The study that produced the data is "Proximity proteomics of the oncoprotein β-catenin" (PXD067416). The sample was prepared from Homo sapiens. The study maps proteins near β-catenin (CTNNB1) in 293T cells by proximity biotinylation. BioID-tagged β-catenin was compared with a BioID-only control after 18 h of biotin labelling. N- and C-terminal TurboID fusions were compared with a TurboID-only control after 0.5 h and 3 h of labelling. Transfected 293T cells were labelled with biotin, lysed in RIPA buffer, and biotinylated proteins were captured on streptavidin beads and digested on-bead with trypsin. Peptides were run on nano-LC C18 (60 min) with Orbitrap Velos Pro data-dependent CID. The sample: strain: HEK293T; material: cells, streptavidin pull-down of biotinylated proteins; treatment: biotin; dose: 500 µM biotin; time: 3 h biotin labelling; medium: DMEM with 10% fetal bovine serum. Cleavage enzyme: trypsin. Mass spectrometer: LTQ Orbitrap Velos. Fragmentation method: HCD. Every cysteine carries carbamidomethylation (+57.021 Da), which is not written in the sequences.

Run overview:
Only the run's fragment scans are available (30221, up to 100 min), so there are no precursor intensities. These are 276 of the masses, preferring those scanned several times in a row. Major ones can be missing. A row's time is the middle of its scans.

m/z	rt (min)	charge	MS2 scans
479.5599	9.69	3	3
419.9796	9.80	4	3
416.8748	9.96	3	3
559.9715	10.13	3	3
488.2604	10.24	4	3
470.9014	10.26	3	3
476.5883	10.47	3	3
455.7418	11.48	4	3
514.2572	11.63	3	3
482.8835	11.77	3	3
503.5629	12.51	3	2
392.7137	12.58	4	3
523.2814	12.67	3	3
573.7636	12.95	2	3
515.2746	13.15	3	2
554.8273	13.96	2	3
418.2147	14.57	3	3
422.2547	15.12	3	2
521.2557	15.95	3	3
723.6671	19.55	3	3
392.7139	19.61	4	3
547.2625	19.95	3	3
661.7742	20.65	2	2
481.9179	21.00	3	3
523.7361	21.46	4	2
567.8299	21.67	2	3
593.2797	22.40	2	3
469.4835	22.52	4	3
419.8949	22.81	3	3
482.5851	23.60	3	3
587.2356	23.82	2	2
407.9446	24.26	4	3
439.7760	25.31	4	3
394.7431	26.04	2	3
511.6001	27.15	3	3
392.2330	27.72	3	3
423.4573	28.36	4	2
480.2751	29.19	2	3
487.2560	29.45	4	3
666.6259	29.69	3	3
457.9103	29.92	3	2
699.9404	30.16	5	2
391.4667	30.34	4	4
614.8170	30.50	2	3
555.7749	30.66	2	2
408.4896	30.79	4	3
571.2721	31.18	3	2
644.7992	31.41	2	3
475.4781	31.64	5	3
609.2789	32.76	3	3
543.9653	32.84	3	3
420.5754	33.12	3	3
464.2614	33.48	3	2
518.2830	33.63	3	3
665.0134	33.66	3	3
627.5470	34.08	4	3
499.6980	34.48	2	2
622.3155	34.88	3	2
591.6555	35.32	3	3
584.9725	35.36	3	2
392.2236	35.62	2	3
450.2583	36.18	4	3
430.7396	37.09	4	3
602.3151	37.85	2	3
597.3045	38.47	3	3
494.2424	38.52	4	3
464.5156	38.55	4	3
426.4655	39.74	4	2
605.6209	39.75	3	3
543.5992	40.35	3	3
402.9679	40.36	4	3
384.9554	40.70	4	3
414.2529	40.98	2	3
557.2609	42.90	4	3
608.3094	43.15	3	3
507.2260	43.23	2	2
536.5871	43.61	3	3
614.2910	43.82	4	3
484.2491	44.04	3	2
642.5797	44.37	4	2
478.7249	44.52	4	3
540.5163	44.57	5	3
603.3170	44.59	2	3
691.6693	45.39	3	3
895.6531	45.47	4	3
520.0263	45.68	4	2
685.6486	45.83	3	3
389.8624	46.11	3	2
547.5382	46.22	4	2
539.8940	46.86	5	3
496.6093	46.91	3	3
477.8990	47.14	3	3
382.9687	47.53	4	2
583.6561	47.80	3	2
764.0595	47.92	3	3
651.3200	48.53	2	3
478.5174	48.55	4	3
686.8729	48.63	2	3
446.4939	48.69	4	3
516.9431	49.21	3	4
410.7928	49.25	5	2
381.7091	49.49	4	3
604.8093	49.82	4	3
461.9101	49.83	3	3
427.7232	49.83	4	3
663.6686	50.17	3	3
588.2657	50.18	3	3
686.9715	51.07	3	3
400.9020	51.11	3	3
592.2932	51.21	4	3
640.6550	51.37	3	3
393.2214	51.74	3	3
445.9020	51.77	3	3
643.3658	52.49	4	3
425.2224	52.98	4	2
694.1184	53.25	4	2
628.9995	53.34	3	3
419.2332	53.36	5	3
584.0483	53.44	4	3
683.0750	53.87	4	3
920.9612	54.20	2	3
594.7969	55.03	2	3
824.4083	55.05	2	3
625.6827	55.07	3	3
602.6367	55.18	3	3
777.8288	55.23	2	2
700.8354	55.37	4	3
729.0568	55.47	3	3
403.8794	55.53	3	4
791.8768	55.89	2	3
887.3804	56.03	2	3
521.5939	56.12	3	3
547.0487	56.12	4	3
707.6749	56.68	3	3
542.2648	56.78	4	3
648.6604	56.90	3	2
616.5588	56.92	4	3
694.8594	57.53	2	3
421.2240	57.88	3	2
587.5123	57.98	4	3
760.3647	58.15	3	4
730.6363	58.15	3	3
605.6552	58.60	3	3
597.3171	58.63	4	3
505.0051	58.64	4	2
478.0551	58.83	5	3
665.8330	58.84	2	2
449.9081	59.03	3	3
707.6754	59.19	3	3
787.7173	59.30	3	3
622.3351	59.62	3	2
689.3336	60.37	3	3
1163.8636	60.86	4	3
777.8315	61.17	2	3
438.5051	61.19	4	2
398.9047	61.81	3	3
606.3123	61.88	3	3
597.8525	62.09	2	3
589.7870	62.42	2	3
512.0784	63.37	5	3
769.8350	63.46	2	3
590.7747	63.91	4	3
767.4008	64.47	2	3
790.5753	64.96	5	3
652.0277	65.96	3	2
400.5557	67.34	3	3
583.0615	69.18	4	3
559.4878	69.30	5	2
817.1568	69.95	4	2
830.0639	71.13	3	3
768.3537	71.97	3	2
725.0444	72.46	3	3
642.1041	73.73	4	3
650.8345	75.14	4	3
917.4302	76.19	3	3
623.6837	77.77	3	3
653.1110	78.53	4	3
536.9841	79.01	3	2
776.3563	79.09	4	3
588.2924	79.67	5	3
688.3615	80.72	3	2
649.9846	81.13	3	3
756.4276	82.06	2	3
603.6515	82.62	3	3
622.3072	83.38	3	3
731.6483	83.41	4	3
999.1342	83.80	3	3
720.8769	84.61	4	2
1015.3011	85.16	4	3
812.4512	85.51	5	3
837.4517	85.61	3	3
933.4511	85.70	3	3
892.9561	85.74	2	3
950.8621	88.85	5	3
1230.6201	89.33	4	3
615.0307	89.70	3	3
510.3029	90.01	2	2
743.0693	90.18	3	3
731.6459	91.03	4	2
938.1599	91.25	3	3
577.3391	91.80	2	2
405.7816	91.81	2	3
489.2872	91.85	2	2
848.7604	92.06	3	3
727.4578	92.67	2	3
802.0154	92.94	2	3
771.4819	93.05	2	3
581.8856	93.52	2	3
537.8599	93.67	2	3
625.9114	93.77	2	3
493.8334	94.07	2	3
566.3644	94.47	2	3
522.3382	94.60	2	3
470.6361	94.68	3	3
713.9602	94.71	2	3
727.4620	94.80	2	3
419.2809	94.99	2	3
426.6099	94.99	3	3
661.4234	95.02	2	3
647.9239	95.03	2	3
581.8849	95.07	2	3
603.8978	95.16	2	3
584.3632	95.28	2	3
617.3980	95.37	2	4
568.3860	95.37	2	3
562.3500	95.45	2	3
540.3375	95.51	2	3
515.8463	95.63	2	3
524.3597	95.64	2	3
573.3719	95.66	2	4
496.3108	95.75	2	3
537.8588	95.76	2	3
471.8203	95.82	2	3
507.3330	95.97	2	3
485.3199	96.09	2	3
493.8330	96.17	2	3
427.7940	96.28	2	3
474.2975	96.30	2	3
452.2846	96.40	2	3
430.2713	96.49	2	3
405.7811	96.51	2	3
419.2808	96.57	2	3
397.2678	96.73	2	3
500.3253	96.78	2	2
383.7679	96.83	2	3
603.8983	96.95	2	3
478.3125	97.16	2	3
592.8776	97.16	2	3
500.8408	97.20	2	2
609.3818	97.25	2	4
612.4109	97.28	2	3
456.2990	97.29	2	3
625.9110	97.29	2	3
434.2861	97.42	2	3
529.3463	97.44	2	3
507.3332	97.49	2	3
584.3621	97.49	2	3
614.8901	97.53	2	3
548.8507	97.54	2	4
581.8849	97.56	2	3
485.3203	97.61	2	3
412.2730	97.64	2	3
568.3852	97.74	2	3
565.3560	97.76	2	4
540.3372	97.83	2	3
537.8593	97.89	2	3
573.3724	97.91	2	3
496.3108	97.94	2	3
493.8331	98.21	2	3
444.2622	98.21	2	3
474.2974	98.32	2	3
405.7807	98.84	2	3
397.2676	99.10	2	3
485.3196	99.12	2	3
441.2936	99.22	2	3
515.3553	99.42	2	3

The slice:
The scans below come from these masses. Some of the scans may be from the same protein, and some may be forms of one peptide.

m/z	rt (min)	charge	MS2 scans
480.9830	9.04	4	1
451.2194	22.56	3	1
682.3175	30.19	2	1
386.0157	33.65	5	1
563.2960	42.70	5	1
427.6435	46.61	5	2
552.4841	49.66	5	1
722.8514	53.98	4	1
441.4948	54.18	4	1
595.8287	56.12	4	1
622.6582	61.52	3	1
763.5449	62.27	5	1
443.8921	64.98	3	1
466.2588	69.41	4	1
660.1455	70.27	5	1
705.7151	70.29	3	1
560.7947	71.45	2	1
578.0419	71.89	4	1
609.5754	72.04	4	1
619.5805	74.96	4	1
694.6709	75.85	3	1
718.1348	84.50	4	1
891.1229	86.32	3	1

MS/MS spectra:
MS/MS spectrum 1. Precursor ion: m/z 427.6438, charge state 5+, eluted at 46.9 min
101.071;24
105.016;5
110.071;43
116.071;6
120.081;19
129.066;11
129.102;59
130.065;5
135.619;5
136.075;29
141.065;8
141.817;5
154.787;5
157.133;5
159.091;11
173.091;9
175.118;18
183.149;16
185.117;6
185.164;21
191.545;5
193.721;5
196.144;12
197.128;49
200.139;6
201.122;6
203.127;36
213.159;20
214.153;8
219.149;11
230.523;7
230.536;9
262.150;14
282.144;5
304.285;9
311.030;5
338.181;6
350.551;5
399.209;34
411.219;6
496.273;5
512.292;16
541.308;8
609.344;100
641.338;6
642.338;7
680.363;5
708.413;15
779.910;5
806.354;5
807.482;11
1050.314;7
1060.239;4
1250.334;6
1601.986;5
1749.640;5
Fragment matches: y1 (175.118) | y2 (262.150) | y3 (399.209) | y4 (512.292) | y5 (609.344) | y6 (708.413) | y7 (807.482) | b3-NH3 (282.144) | b4-H2O (338.181) | a1 (101.071) | a2 (214.153) | H immonium (110.071)
Proposed sequence: QLGGKDGPPHQVLVVPLHSR (prob. 0.90)
Protein: Pre-rRNA-processing protein TSR1 homolog (TSR1, Q2NL82)

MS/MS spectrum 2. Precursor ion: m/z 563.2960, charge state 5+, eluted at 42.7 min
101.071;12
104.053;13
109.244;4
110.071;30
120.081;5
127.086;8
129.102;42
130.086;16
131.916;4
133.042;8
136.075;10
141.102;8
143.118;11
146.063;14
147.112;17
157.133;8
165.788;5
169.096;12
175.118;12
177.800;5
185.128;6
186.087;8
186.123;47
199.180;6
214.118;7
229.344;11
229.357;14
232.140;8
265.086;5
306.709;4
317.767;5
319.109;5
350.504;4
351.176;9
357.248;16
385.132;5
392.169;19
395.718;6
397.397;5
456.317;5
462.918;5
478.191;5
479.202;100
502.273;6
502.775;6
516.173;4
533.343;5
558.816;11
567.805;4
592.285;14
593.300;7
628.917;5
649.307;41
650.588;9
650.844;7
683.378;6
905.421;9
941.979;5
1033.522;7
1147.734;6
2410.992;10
Fragment matches: y1 (175.118) | y2 (232.140) | y3 (392.169) | y4 (479.202) | y5 (592.285) | y6 (649.307) | y9 (905.421) | y10 (1033.522) | b2 (214.118) | b3 (351.176) | b9^2 (502.273) | b10^2 (558.816) | a2 (186.123) | internal-AL-CO (157.133) | internal-AL (185.128) | internal-QG (186.087) | Q immonium (101.071) | H immonium (110.071) | C(cam) immonium (133.042) | b9^2 13C (502.775)
Proposed sequence: NVHQRPTVALLCGPHVKGAQGISCGR (prob. 0.90)
Protein: Enhancer of mRNA-decapping protein 3 (EDC3, Q96F86)

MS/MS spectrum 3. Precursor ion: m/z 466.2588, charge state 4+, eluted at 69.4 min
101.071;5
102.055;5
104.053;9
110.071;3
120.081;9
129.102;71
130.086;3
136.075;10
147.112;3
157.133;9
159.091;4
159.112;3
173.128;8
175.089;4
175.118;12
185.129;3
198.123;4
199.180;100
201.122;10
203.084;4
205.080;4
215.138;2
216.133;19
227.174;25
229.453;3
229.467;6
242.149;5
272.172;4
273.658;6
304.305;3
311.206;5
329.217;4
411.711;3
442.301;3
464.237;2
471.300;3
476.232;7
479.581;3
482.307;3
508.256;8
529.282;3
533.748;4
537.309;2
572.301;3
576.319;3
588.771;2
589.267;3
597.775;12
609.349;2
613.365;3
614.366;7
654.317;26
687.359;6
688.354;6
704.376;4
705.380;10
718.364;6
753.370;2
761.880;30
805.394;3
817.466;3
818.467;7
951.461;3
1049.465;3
Fragment matches: y1 (175.118) | y4^2 (273.658) | y6^2 (411.711) | y7 (951.461) | y7^2 (476.232) | y8^2 (533.748) | y9^2 (597.775) | y10^2 (654.317) | y11^2 (718.364) | y12^2 (761.880) | y12^3 (508.256) | b2 (227.174) | y4-NH3 (529.282) | y6-NH3 (805.394) | y8-NH3 (1049.465) | y9-H2O^2 (588.771) | y9-NH3^2 (589.267) | y12-NH3^2 (753.370) | a2 (199.180) | internal-IS-CO (173.128) | internal-SK-H2O (198.123) | internal-IS (201.122) | internal-SK (216.133) | internal-LQ (242.149) | internal-ISK-H2O (311.206) | internal-ISK (329.217) | internal-LISK (442.301) | Q immonium (101.071) | E immonium (102.055) | F immonium (120.081)
Proposed sequence: LLISKLQDEFENRTR (prob. 0.99)
Protein: Eukaryotic translation initiation factor 4 gamma 2 (EIF4G2, P78344)

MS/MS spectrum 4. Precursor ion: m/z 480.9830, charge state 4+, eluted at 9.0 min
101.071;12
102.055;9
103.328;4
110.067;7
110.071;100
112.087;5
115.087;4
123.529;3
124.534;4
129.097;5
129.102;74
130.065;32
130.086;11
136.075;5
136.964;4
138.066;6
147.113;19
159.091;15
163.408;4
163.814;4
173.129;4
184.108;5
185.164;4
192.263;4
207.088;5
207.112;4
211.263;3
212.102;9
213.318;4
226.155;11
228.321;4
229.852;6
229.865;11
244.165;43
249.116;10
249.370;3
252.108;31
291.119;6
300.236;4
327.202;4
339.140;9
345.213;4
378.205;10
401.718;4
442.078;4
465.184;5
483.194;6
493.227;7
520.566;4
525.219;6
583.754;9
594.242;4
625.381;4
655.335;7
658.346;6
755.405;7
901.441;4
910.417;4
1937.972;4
Fragment matches: y1 (147.113) | y2 (244.165) | y3 (345.213) | y6 (658.346) | y7 (755.405) | y7^2 (378.205) | y12^2 (655.335) | b2 (252.108) | b3 (339.140) | b4 (525.219) | b10^2 (583.754) | y1-H2O (129.102) | y1-NH3 (130.086) | y2-H2O (226.155) | y3-H2O (327.202) | b5-H2O (594.242) | internal-PN-CO (184.108) | internal-PN (212.102) | Q immonium (101.071) | H immonium (110.071) | R-NH3 immonium (112.087) | W immonium (159.091)
Proposed sequence: HNSWSSSSRHPNQATPK (prob. 0.99)
Protein: Enhancer of mRNA-decapping protein 3 (EDC3, Q96F86)

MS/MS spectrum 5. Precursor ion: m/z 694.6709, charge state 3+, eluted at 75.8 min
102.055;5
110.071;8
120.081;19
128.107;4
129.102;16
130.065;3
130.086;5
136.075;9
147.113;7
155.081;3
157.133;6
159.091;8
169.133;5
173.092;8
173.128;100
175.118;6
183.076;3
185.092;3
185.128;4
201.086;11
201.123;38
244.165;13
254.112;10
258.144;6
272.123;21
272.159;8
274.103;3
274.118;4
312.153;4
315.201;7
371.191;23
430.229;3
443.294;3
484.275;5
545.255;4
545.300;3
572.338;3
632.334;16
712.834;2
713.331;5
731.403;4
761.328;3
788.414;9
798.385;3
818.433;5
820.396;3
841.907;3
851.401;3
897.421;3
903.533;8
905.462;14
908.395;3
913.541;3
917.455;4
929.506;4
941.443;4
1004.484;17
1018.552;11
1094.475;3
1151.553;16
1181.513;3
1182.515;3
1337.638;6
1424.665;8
Fragment matches: y1 (147.113) | y2 (244.165) | y3 (315.201) | y4 (443.294) | y5 (572.338) | y7 (788.414) | y8 (917.455) | y9 (1004.484) | y10 (1151.553) | y11 (1337.638) | y12 (1424.665) | y12^2 (712.834) | y17^2 (941.443) | b2 (201.123) | b3 (272.159) | b6 (545.255) | y1-H2O (129.102) | y1-NH3 (130.086) | a2 (173.128) | internal-LA-CO (157.133) | internal-AE-CO (173.092) | internal-AE-H2O (183.076) | internal-LA (185.128) | internal-AE (201.086) | internal-EK (258.144) | internal-ESG (274.103) | internal-SW (274.118) | E immonium (102.055) | F immonium (120.081) | W immonium (159.091)
Proposed sequence: SLAESGLSWFSESEEKAPK (prob. 0.99)
Protein: Neuron navigator 1 (NAV1, Q8NEY1)

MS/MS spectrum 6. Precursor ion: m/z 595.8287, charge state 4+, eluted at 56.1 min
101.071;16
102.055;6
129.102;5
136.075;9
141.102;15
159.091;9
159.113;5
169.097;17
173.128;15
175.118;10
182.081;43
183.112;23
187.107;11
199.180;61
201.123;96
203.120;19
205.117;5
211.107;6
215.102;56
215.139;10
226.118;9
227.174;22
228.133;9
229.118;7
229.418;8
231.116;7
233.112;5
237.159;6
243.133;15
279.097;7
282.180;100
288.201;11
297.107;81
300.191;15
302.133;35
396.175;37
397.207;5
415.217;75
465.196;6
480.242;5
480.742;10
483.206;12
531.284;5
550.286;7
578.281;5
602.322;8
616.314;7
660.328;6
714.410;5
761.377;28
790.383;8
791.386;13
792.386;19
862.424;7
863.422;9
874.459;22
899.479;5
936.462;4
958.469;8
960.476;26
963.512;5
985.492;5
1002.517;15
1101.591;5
Fragment matches: y1 (175.118) | y2 (288.201) | y4 (531.284) | y5 (660.328) | y6 (761.377) | y7 (874.459) | y8 (1002.517) | y9 (1101.591) | y16^2 (899.479) | y17^2 (963.512) | b2 (227.174) | y8-NH3 (985.492) | a2 (199.180) | Q immonium (101.071) | E immonium (102.055)
Proposed sequence: LLEVQGSRPGKNVQLTENEIR (prob. 0.99)
Protein: Serine/threonine-protein phosphatase PP1-alpha catalytic subunit (PPP1CA, P62136)

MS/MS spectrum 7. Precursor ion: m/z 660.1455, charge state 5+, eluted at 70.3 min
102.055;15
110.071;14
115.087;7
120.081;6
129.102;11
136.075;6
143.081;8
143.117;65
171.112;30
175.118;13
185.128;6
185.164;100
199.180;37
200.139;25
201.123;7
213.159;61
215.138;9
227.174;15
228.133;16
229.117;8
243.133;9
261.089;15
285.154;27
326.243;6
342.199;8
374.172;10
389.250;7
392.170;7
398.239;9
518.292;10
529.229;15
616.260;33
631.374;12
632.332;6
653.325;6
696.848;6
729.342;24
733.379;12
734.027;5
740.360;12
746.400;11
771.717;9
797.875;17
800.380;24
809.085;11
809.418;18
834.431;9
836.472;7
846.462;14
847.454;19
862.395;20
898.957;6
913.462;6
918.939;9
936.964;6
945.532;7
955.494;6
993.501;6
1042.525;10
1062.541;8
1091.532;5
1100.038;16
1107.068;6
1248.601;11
Fragment matches: y1 (175.118) | y3 (392.170) | y4 (529.229) | y5 (616.260) | y6 (729.342) | y7 (800.380) | y8 (913.462) | b2 (171.112) | b3 (285.154) | b4 (398.239) | a2 (143.117) | E immonium (102.055) | H immonium (110.071)
Proposed sequence: AVNILPNRVVGSVGQHTGEPVEELALSHCGR as its M+1 isotope (prob. 0.75) or AVNILPN[Deamidated]RVVGSVGQHTGEPVEELALSHCGR (prob. 0.10)
Either deamidation, or the instrument picked a heavier isotope.
Protein: WD repeat-containing protein 55 (WDR55, Q9H6Y2)

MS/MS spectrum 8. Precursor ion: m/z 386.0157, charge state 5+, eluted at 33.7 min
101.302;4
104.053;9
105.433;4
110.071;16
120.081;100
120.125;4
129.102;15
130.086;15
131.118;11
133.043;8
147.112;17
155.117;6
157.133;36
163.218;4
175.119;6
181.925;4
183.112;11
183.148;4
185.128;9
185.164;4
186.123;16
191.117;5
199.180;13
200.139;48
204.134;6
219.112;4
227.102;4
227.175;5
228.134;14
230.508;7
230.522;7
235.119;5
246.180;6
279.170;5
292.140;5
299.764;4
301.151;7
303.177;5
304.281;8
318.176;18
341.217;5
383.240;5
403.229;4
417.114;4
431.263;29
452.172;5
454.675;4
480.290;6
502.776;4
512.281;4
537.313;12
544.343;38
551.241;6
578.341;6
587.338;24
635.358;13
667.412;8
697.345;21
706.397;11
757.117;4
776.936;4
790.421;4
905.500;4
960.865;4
Fragment matches: y1 (147.112) | y2 (246.180) | y3 (383.240) | y4 (480.290) | y5 (537.313) | y6 (697.345) | b5^2 (318.176) | y1-H2O (129.102) | y1-NH3 (130.086) | a2 (186.123) | H immonium (110.071) | C(cam) immonium (133.043)
Proposed sequence: NVHQRPTVALLCGPHVK (prob. 0.90)
Protein: Enhancer of mRNA-decapping protein 3 (EDC3, Q96F86)

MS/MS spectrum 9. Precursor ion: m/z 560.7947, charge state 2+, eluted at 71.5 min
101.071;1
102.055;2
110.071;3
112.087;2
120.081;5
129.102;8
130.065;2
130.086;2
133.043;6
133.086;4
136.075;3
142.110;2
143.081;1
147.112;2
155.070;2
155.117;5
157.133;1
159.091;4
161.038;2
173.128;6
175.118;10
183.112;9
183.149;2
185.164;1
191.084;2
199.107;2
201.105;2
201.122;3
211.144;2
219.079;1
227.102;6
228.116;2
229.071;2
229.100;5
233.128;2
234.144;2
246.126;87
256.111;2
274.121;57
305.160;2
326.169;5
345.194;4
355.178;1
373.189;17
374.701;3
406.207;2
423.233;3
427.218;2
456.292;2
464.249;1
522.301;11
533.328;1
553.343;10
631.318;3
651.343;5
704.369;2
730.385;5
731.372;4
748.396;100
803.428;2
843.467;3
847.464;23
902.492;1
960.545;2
Fragment matches: y1 (175.118) | y3 (423.233) | y4 (522.301) | y5 (651.343) | y6 (748.396) | y6^2 (374.701) | y7 (847.464) | y8 (960.545) | b2 (274.121) | b3 (373.189) | y2-NH3 (305.160) | y3-NH3 (406.207) | y6-H2O (730.385) | y6-NH3 (731.372) | b2-H2O (256.111) | b3-H2O (355.178) | a1 (133.043) | a2 (246.126) | a3 (345.194) | internal-VT-CO (173.128) | internal-VT-H2O (183.112) | internal-PE-CO (199.107) | internal-VT (201.122) | internal-PE (227.102) | internal-VPE (326.169) | internal-PEVT (427.218) | E immonium (102.055) | R-NH3 immonium (112.087) | F immonium (120.081)
Proposed sequence: CLVPEVTFR (prob. 0.99)
Protein: Enhancer of mRNA-decapping protein 3 (EDC3, Q96F86)

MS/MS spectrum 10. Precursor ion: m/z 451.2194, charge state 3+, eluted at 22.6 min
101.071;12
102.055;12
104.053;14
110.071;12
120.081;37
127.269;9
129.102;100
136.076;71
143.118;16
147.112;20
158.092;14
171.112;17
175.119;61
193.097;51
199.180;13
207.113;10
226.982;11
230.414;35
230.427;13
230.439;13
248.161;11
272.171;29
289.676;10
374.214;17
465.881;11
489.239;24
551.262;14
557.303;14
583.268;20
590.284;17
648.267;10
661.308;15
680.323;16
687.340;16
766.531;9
Fragment matches: y1 (175.119) | y3 (374.214) | y4 (489.239) | y5 (590.284) | y6 (687.340) | b5 (551.262) | y1-NH3 (158.092) | Q immonium (101.071) | M immonium (104.053) | F immonium (120.081)
Proposed sequence: SGKFMNPTDQAR (prob. 0.99)
Protein: WW domain-binding protein 11 (WBP11, Q9Y2W2)

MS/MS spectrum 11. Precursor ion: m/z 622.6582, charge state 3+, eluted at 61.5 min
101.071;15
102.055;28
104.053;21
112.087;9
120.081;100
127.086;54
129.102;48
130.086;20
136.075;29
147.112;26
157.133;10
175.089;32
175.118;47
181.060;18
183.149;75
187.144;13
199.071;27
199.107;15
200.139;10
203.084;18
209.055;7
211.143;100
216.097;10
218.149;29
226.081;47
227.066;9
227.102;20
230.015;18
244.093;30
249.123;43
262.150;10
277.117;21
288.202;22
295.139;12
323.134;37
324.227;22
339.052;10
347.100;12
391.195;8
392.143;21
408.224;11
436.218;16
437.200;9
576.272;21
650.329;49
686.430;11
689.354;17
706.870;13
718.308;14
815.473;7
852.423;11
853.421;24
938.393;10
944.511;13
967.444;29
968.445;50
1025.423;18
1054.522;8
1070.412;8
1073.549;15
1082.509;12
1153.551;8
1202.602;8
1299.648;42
Fragment matches: y1 (147.112) | y2 (218.149) | y6 (686.430) | y7 (815.473) | y8 (944.511) | y9 (1073.549) | y10 (1202.602) | y11 (1299.648) | y11^2 (650.329) | y12^2 (706.870) | b2 (244.093) | y1-H2O (129.102) | y1-NH3 (130.086) | y2-H2O (200.139) | b2-H2O (226.081) | b2-NH3 (227.066) | b3-H2O (323.134) | b4-H2O (436.218) | b4-NH3 (437.200) | a1 (102.055) | a2 (216.097) | internal-PLL (324.227) | Q immonium (101.071) | R-NH3 immonium (112.087)
Proposed sequence: ENPLLPEEEEQRAIAK (prob. 0.99)
Protein: Eukaryotic translation initiation factor 4 gamma 2 (EIF4G2, P78344)

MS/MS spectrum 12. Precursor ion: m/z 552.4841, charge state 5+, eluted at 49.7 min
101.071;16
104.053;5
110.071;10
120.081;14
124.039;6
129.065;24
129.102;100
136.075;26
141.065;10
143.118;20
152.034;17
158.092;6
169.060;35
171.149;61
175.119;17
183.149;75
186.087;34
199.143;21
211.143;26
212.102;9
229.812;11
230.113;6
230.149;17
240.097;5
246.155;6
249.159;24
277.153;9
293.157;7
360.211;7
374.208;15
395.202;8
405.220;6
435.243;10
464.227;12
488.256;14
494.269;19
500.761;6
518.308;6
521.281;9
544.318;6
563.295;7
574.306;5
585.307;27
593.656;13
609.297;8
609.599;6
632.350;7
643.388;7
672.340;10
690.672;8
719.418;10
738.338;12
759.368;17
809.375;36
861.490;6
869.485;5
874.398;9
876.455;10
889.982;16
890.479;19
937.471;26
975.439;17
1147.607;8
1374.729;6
Fragment matches: y1 (175.119) | y2 (246.155) | y3 (374.208) | y4 (488.256) | y5 (585.307) | y5^2 (293.157) | y6 (672.340) | y7 (759.368) | y8 (874.398) | y9 (975.439) | b2 (186.087) | b2-NH3 (169.060) | a2 (158.092) | Q immonium (101.071) | H immonium (110.071) | F immonium (120.081) | Y immonium (136.075)
Proposed sequence: GQPIYIQFSNHKELKTDSSPNQAR (prob. 0.90)
Protein: Polypyrimidine tract-binding protein 1 (PTBP1, P26599)
Probable second peptide in the scan: VVTKPGHIINPIKAEDVGYR, 4+, precursor 552.32. Ions: b2 (199.143) | y3 (395.202) | y4 (494.269) | y5 (609.297) | b7 (719.418) | y6 (738.338) | y7 (809.375) | y8 (937.471) | y10 (1147.607) | y12 (1374.729)

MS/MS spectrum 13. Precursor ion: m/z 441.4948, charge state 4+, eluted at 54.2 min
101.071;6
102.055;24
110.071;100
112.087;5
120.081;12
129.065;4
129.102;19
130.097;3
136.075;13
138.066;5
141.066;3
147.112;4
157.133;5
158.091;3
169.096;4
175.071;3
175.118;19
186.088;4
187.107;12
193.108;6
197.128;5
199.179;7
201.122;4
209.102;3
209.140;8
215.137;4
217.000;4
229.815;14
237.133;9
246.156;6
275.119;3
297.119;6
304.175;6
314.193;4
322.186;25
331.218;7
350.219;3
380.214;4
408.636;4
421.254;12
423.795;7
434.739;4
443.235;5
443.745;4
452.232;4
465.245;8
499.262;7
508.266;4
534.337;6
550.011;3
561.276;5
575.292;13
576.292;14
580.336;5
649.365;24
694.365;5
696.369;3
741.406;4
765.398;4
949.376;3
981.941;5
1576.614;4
Fragment matches: y1 (175.118) | y2 (331.218) | y7^2 (443.745) | y8^2 (508.266) | b3 (322.186) | b4 (421.254) | b5 (534.337) | b6 (649.365) | y1-NH3 (158.091) | y2-NH3 (314.193) | y3-NH3 (443.235) | y7-H2O^2 (434.739) | y8-H2O^2 (499.262) | b3-H2O (304.175) | a2 (157.133) | internal-QG (186.088) | internal-HV-CO (209.140) | internal-HV (237.133) | internal-IHV (350.219) | internal-HVLD (465.245) | Q immonium (101.071) | E immonium (102.055) | H immonium (110.071) | R-NH3 immonium (112.087)
Proposed sequence: AIHVLDVEQGQLERR (prob. 0.99)
Protein: WD repeat-containing protein 55 (WDR55, Q9H6Y2)

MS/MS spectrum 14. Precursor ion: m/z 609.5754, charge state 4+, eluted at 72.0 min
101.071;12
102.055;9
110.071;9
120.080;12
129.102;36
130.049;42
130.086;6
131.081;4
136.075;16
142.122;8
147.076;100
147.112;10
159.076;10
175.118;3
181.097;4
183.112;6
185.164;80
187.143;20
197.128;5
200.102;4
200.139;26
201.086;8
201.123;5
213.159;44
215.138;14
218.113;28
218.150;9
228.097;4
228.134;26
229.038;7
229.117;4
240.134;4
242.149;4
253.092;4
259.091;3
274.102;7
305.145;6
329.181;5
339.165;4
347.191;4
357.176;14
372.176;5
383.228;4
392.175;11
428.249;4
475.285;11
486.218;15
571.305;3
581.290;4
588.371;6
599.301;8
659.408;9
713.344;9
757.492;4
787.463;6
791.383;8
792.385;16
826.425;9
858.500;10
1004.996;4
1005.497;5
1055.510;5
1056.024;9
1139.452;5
Fragment matches: y1 (147.112) | y2 (218.150) | y3 (347.191) | y4 (475.285) | y5 (588.371) | y6 (659.408) | y7 (787.463) | y8 (858.500) | y19^2 (1004.996) | y20^2 (1055.510) | b2 (213.159) | y1-H2O (129.102) | y1-NH3 (130.086) | y2-H2O (200.139) | y2-NH3 (201.123) | y3-H2O (329.181) | a2 (185.164) | internal-TGD (274.102) | Q immonium (101.071) | E immonium (102.055) | H immonium (110.071) | y19^2 13C (1005.497)
Proposed sequence: IVITGDADIDHDQALAQAIKEAK (prob. 0.99)
Protein: Band 4.1-like protein 3 (EPB41L3, Q9Y2J2)

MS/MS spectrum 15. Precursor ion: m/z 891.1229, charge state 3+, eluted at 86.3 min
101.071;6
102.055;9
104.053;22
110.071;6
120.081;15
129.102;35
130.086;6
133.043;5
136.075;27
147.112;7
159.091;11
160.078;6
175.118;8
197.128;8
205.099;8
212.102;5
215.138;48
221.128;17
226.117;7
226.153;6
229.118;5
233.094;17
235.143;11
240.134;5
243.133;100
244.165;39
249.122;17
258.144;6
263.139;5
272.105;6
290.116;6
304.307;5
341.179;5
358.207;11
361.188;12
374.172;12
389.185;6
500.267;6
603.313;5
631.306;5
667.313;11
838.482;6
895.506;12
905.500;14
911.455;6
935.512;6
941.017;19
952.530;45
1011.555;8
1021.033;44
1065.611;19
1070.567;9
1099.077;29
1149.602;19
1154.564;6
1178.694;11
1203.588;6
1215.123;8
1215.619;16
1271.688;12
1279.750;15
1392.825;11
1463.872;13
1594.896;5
Fragment matches: y1 (147.112) | y2 (244.165) | y3 (358.207) | y7 (838.482) | y8 (895.506) | y9 (952.530) | y10 (1065.611) | y11 (1178.694) | y12 (1279.750) | y13 (1392.825) | y14 (1463.872) | y15 (1594.896) | y17^2 (905.500) | y18^2 (941.017) | y19^2 (1021.033) | y20^2 (1070.567) | y21^2 (1099.077) | y22^2 (1149.602) | y23^2 (1215.123) | b2 (243.133) | b3 (374.172) | b6 (631.306) | y1-H2O (129.102) | y1-NH3 (130.086) | y2-H2O (226.153) | y3-NH3 (341.179) | a2 (215.138) | a6 (603.313) | internal-MT-CO (205.099) | internal-PN (212.102) | internal-MT (233.094) | internal-TGV-H2O (240.134) | internal-TGV (258.144) | internal-MTG-H2O (272.105) | internal-MTG (290.116) | internal-MTGV (389.185) | Q immonium (101.071) | E immonium (102.055) | M immonium (104.053) | C(cam) immonium (133.043) | y23^2 13C (1215.619)
Proposed sequence: LEMTGVCASQMALTLLGGPNRLNPK (prob. 0.90)
Protein: Enhancer of mRNA-decapping protein 3 (EDC3, Q96F86)

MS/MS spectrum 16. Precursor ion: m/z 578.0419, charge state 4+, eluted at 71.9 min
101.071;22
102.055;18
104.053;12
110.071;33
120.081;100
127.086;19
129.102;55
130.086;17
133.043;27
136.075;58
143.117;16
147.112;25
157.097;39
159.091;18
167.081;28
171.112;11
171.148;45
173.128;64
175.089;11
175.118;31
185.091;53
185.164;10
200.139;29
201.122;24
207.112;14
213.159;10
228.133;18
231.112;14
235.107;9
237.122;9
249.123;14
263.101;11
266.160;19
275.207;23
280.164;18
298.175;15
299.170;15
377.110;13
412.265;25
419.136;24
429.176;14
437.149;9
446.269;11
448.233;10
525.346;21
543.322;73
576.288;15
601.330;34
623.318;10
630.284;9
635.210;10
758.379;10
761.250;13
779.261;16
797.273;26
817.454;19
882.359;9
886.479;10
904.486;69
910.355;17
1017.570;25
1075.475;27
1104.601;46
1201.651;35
Fragment matches: y1 (147.112) | y2 (275.207) | y3 (412.265) | y4 (525.346) | y6 (817.454) | y7 (904.486) | y8 (1017.570) | y9 (1104.601) | y10 (1201.651) | y10^2 (601.330) | y16^2 (886.479) | b3 (437.149) | b7 (797.273) | b8 (910.355) | y1-H2O (129.102) | y1-NH3 (130.086) | b3-H2O (419.136) | b5-H2O (635.210) | b7-H2O (779.261) | a1 (102.055) | a2 (249.123) | a8 (882.359) | internal-GL-CO (143.117) | internal-PS-CO (157.097) | internal-PS-H2O (167.081) | internal-GL (171.112) | internal-SI-CO (173.128) | internal-PS (185.091) | internal-LV-CO (185.164) | internal-SI (201.122) | internal-LV (213.159) | internal-HK (266.160) | internal-PSI-H2O (280.164) | internal-PSI (298.175) | internal-CTD (377.110) | H immonium (110.071) | F immonium (120.081) | C(cam) immonium (133.043) | Y immonium (136.075)
Proposed sequence: EFCTDSGLVVPSISYELHKK (prob. 0.99)
Protein: Enhancer of mRNA-decapping protein 3 (EDC3, Q96F86)

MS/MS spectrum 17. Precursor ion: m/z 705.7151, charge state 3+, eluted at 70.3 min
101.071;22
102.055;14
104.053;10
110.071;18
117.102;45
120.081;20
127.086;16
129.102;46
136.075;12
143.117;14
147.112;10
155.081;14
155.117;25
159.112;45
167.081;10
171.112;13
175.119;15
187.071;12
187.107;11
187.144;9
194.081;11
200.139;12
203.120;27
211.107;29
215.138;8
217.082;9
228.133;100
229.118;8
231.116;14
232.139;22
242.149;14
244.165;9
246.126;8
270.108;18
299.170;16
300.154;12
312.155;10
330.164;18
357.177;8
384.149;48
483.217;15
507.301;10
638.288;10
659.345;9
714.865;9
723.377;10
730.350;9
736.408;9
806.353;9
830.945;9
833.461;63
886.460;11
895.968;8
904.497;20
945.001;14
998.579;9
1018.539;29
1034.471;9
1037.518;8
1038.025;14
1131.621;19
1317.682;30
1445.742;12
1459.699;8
Fragment matches: y1 (175.119) | y2 (232.139) | y4 (507.301) | y6 (736.408) | y7 (833.461) | y8 (904.497) | y9 (1018.539) | y10 (1131.621) | y12 (1317.682) | y12^2 (659.345) | y13 (1445.742) | y13^2 (723.377) | b2 (228.133) | y13-NH3^2 (714.865) | b2-NH3 (211.107) | a2 (200.139) | internal-IQG (299.170) | internal-GEL (300.154) | internal-LDT-H2O (312.155) | internal-LDT (330.164) | internal-QLD (357.177) | Q immonium (101.071) | E immonium (102.055) | F immonium (120.081)
Proposed sequence: VQLDTIQGELNAPTQFKGR (prob. 0.90)
Protein: Nucleoporin p54 (NUP54, Q7Z3B4)

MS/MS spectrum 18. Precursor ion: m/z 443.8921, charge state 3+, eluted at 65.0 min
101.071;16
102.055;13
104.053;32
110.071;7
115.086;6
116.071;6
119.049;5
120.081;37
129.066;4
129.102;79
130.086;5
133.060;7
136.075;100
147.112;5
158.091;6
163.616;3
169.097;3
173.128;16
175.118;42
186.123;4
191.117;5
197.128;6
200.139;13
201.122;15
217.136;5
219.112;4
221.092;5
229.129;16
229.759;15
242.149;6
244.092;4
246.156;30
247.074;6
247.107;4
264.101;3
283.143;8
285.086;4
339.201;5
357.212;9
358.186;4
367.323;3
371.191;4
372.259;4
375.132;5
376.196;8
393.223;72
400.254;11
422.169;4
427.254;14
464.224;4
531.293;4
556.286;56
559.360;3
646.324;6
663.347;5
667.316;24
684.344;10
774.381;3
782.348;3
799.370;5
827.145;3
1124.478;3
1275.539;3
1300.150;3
Fragment matches: y1 (175.118) | y2 (246.156) | y3 (393.223) | y4 (556.286) | y5 (684.344) | y6 (799.370) | b2 (200.139) | b4 (400.254) | b5 (531.293) | b6 (646.324) | b7 (774.381) | y1-NH3 (158.091) | y2-NH3 (229.129) | y3-NH3 (376.196) | y5-NH3 (667.316) | y6-NH3 (782.348) | a4 (372.259) | internal-SL-CO (173.128) | internal-FA-CO (191.117) | internal-SL (201.122) | internal-FA (219.112) | internal-DQ (244.092) | internal-MD (247.074) | internal-MDQ (375.132) | Q immonium (101.071) | M immonium (104.053) | F immonium (120.081) | Y immonium (136.075)
Proposed sequence: AKSLMDQYFAR (prob. 0.98)
Protein: Eukaryotic translation initiation factor 4 gamma 2 (EIF4G2, P78344)

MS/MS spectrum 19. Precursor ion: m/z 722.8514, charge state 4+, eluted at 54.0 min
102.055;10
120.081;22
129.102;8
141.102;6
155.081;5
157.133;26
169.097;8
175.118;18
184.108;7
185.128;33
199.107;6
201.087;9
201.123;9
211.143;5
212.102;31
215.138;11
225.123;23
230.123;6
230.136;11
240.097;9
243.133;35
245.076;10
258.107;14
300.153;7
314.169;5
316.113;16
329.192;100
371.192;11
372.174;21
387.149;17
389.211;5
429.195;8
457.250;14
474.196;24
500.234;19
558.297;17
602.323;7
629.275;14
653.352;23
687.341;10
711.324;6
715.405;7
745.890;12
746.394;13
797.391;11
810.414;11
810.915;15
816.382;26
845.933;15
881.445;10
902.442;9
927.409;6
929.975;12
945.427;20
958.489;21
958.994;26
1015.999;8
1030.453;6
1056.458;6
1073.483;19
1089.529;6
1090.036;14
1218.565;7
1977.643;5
Fragment matches: y1 (175.118) | y11^2 (653.352) | y13^2 (745.890) | y14^2 (810.414) | y15^2 (845.933) | y16^2 (881.445) | y17^2 (929.975) | y18^2 (958.489) | y19^2 (1015.999) | y20^2 (1089.529) | b2 (185.128) | b3 (314.169) | b4 (429.195) | b5 (500.234) | b7 (711.324) | b10 (1030.453) | a2 (157.133) | internal-AEG-H2O (240.097) | internal-AEG (258.107) | internal-AED (316.113) | internal-AEDA (387.149) | internal-PNFD (474.196) | E immonium (102.055) | F immonium (120.081) | y13^2 13C (746.394) | y14^2 13C (810.915) | y18^2 13C (958.994) | y20^2 13C (1090.036)
Proposed sequence: LAEDAPNFDGPAAEGQPGQKQSTTFRR (prob. 0.99)
Protein: Eukaryotic translation initiation factor 4 gamma 2 (EIF4G2, P78344)

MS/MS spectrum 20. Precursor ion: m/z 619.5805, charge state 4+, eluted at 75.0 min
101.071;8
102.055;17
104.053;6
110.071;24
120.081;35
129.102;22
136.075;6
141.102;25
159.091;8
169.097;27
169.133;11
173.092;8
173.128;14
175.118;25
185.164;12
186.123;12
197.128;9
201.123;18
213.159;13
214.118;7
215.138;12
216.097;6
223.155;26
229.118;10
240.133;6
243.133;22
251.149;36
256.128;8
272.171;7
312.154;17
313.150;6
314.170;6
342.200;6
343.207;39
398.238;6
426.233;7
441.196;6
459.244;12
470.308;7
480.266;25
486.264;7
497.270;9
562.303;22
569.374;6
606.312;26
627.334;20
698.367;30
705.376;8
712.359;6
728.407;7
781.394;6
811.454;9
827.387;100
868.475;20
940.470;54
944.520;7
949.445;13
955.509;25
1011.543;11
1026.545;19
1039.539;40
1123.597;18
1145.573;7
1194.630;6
Fragment matches: y1 (175.118) | y3 (343.207) | y4 (480.266) | y5 (627.334) | y5^2 (314.170) | y6 (698.367) | y7 (811.454) | y8 (868.475) | y9 (955.509) | y10 (1026.545) | y11 (1123.597) | y11^2 (562.303) | y12 (1194.630) | b4 (486.264) | b6 (712.359) | b7 (827.387) | b8 (940.470) | b9 (1039.539) | y8-NH3^2 (426.233) | a9 (1011.543) | internal-AP-CO (141.102) | internal-AP (169.097) | internal-IV-CO (185.164) | internal-DI-CO (201.123) | internal-IV (213.159) | internal-LE-CO (215.138) | internal-ASG (216.097) | internal-DI (229.118) | internal-APA (240.133) | internal-LE (243.133) | internal-PAS (256.128) | internal-PASG (313.150) | internal-VLE (342.200) | internal-PASGLA (497.270) | E immonium (102.055) | H immonium (110.071) | F immonium (120.081)
Proposed sequence: IRDTPEDIVLEAPASGLAFHPAR (prob. 0.99)
Protein: WD repeat-containing protein 55 (WDR55, Q9H6Y2)

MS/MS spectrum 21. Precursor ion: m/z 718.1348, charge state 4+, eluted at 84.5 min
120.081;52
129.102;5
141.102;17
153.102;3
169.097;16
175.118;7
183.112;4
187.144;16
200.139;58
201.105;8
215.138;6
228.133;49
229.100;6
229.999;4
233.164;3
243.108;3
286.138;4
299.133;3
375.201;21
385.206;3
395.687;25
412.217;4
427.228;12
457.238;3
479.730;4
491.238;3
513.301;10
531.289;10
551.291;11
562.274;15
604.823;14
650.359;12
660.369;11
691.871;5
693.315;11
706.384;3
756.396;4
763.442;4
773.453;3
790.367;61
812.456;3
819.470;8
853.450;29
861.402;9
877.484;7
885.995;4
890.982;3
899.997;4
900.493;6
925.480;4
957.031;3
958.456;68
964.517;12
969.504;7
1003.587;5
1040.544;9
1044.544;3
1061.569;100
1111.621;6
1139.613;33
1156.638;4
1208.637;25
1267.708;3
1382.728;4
Fragment matches: y1 (175.118) | y4 (491.238) | y5 (562.274) | y6 (693.315) | y7 (790.367) | y7^2 (395.687) | y8 (861.402) | y9 (958.456) | y9^2 (479.730) | b2 (215.138) | b4 (457.238) | b8 (969.504) | b9 (1040.544) | b10 (1139.613) | b11 (1267.708) | b12 (1382.728) | b12^2 (691.871) | b16^2 (899.997) | b16-H2O^2 (890.982) | a2 (187.144) | a10 (1111.621) | internal-DAV (286.138) | internal-DLGV (385.206) | F immonium (120.081) | b16^2 13C (900.493)
Proposed sequence: TINQIRQDAVKDLGVFIPAPMAQGMR (prob. 0.99)
Protein: Eukaryotic translation initiation factor 4 gamma 2 (EIF4G2, P78344)

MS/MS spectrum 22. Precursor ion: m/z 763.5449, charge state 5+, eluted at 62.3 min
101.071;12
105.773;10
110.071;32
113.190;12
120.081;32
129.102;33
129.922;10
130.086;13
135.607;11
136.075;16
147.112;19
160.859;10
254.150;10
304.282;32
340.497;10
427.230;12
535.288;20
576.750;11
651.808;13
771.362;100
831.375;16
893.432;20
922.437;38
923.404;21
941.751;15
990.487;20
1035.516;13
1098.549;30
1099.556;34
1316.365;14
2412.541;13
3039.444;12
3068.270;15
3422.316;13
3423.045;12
Fragment matches: y1 (147.112) | y5 (535.288) | y8 (893.432) | y9 (990.487) | b6 (771.362) | b10^2 (651.808) | b17^2 (923.404) | y1-H2O (129.102) | y1-NH3 (130.086) | Q immonium (101.071) | H immonium (110.071) | F immonium (120.081) | Y immonium (136.075)
Proposed sequence: RQEEIDYRPDGGAGDADFHYRGQMGPTEQGPYAK as its M+2 isotope (prob. 0.55) or RQEEIDYRPDGGAGDADFHYRGQ[Deamidated]MGPTEQGPYAK as its M+1 isotope (prob. 0.05)
Either deamidation, or the instrument picked a heavier isotope.
Protein: Chloride channel CLIC-like protein 1 (CLCC1, Q96S66), if the peptide is right

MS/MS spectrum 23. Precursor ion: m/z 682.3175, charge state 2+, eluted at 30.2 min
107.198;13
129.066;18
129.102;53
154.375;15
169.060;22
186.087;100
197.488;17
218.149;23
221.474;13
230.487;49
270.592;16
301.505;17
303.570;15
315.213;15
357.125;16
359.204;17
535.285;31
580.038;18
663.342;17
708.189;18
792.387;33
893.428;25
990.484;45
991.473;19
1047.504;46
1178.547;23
Fragment matches: y2 (218.149) | y5 (535.285) | y6 (663.342) | y7 (792.387) | y8 (893.428) | y9 (990.484) | y10 (1047.504) | y11 (1178.547) | b2 (186.087) | y1-H2O (129.102) | b2-NH3 (169.060) | b4-NH3 (357.125)
Proposed sequence: GQMGPTEQGPYAK (prob. 0.99)
Protein: Chloride channel CLIC-like protein 1 (CLCC1, Q96S66)

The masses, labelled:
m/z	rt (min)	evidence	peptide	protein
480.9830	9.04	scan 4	HNSWSSSSRHPNQATPK	EDC3
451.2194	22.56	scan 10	SGKFMNPTDQAR	WBP11
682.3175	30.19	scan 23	GQMGPTEQGPYAK	CLCC1
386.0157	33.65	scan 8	NVHQRPTVALLCGPHVK	EDC3
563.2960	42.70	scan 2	NVHQRPTVALLCGPHVKGAQGISCGR	EDC3
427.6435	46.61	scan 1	QLGGKDGPPHQVLVVPLHSR	TSR1
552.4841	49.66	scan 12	GQPIYIQFSNHKELKTDSSPNQAR	PTBP1
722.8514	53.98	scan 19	LAEDAPNFDGPAAEGQPGQKQSTTFRR	EIF4G2
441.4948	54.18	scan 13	AIHVLDVEQGQLERR	WDR55
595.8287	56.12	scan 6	LLEVQGSRPGKNVQLTENEIR	PPP1CA
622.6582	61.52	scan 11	ENPLLPEEEEQRAIAK	EIF4G2
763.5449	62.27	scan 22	RQEEIDYRPDGGAGDADFHYRGQMGPTEQGPYAK as its M+2 isotope (uncertain)	CLCC1, if the peptide is right
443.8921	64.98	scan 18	AKSLMDQYFAR	EIF4G2
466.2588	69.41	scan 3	LLISKLQDEFENRTR	EIF4G2
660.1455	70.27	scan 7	AVNILPNRVVGSVGQHTGEPVEELALSHCGR as its M+1 isotope (uncertain)	WDR55
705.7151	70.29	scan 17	VQLDTIQGELNAPTQFKGR	NUP54
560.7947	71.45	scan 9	CLVPEVTFR	EDC3
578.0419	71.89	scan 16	EFCTDSGLVVPSISYELHKK	EDC3
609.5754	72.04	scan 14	IVITGDADIDHDQALAQAIKEAK	EPB41L3
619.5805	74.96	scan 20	IRDTPEDIVLEAPASGLAFHPAR	WDR55
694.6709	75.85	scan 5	SLAESGLSWFSESEEKAPK	NAV1
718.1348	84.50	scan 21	TINQIRQDAVKDLGVFIPAPMAQGMR	EIF4G2
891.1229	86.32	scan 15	LEMTGVCASQMALTLLGGPNRLNPK	EDC3

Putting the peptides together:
- Scans 2, 4, 8, 9, 15 and 16: 6 peptides of Enhancer of mRNA-decapping protein 3 (EDC3, Q96F86). These scans cover residues 47-55, 159-175, 270-289 and 305-355 of its 508 residues.
- Scans 3, 11, 18, 19 and 21: 5 peptides of Eukaryotic translation initiation factor 4 gamma 2 (EIF4G2, P78344). These scans cover residues 139-180, 189-204, 270-280 and 322-347 of its 907 residues.
- Scans 7, 13 and 20: 3 peptides of WD repeat-containing protein 55 (WDR55, Q9H6Y2). These scans cover residues 28-50, 107-121 and 278-308 of its 383 residues.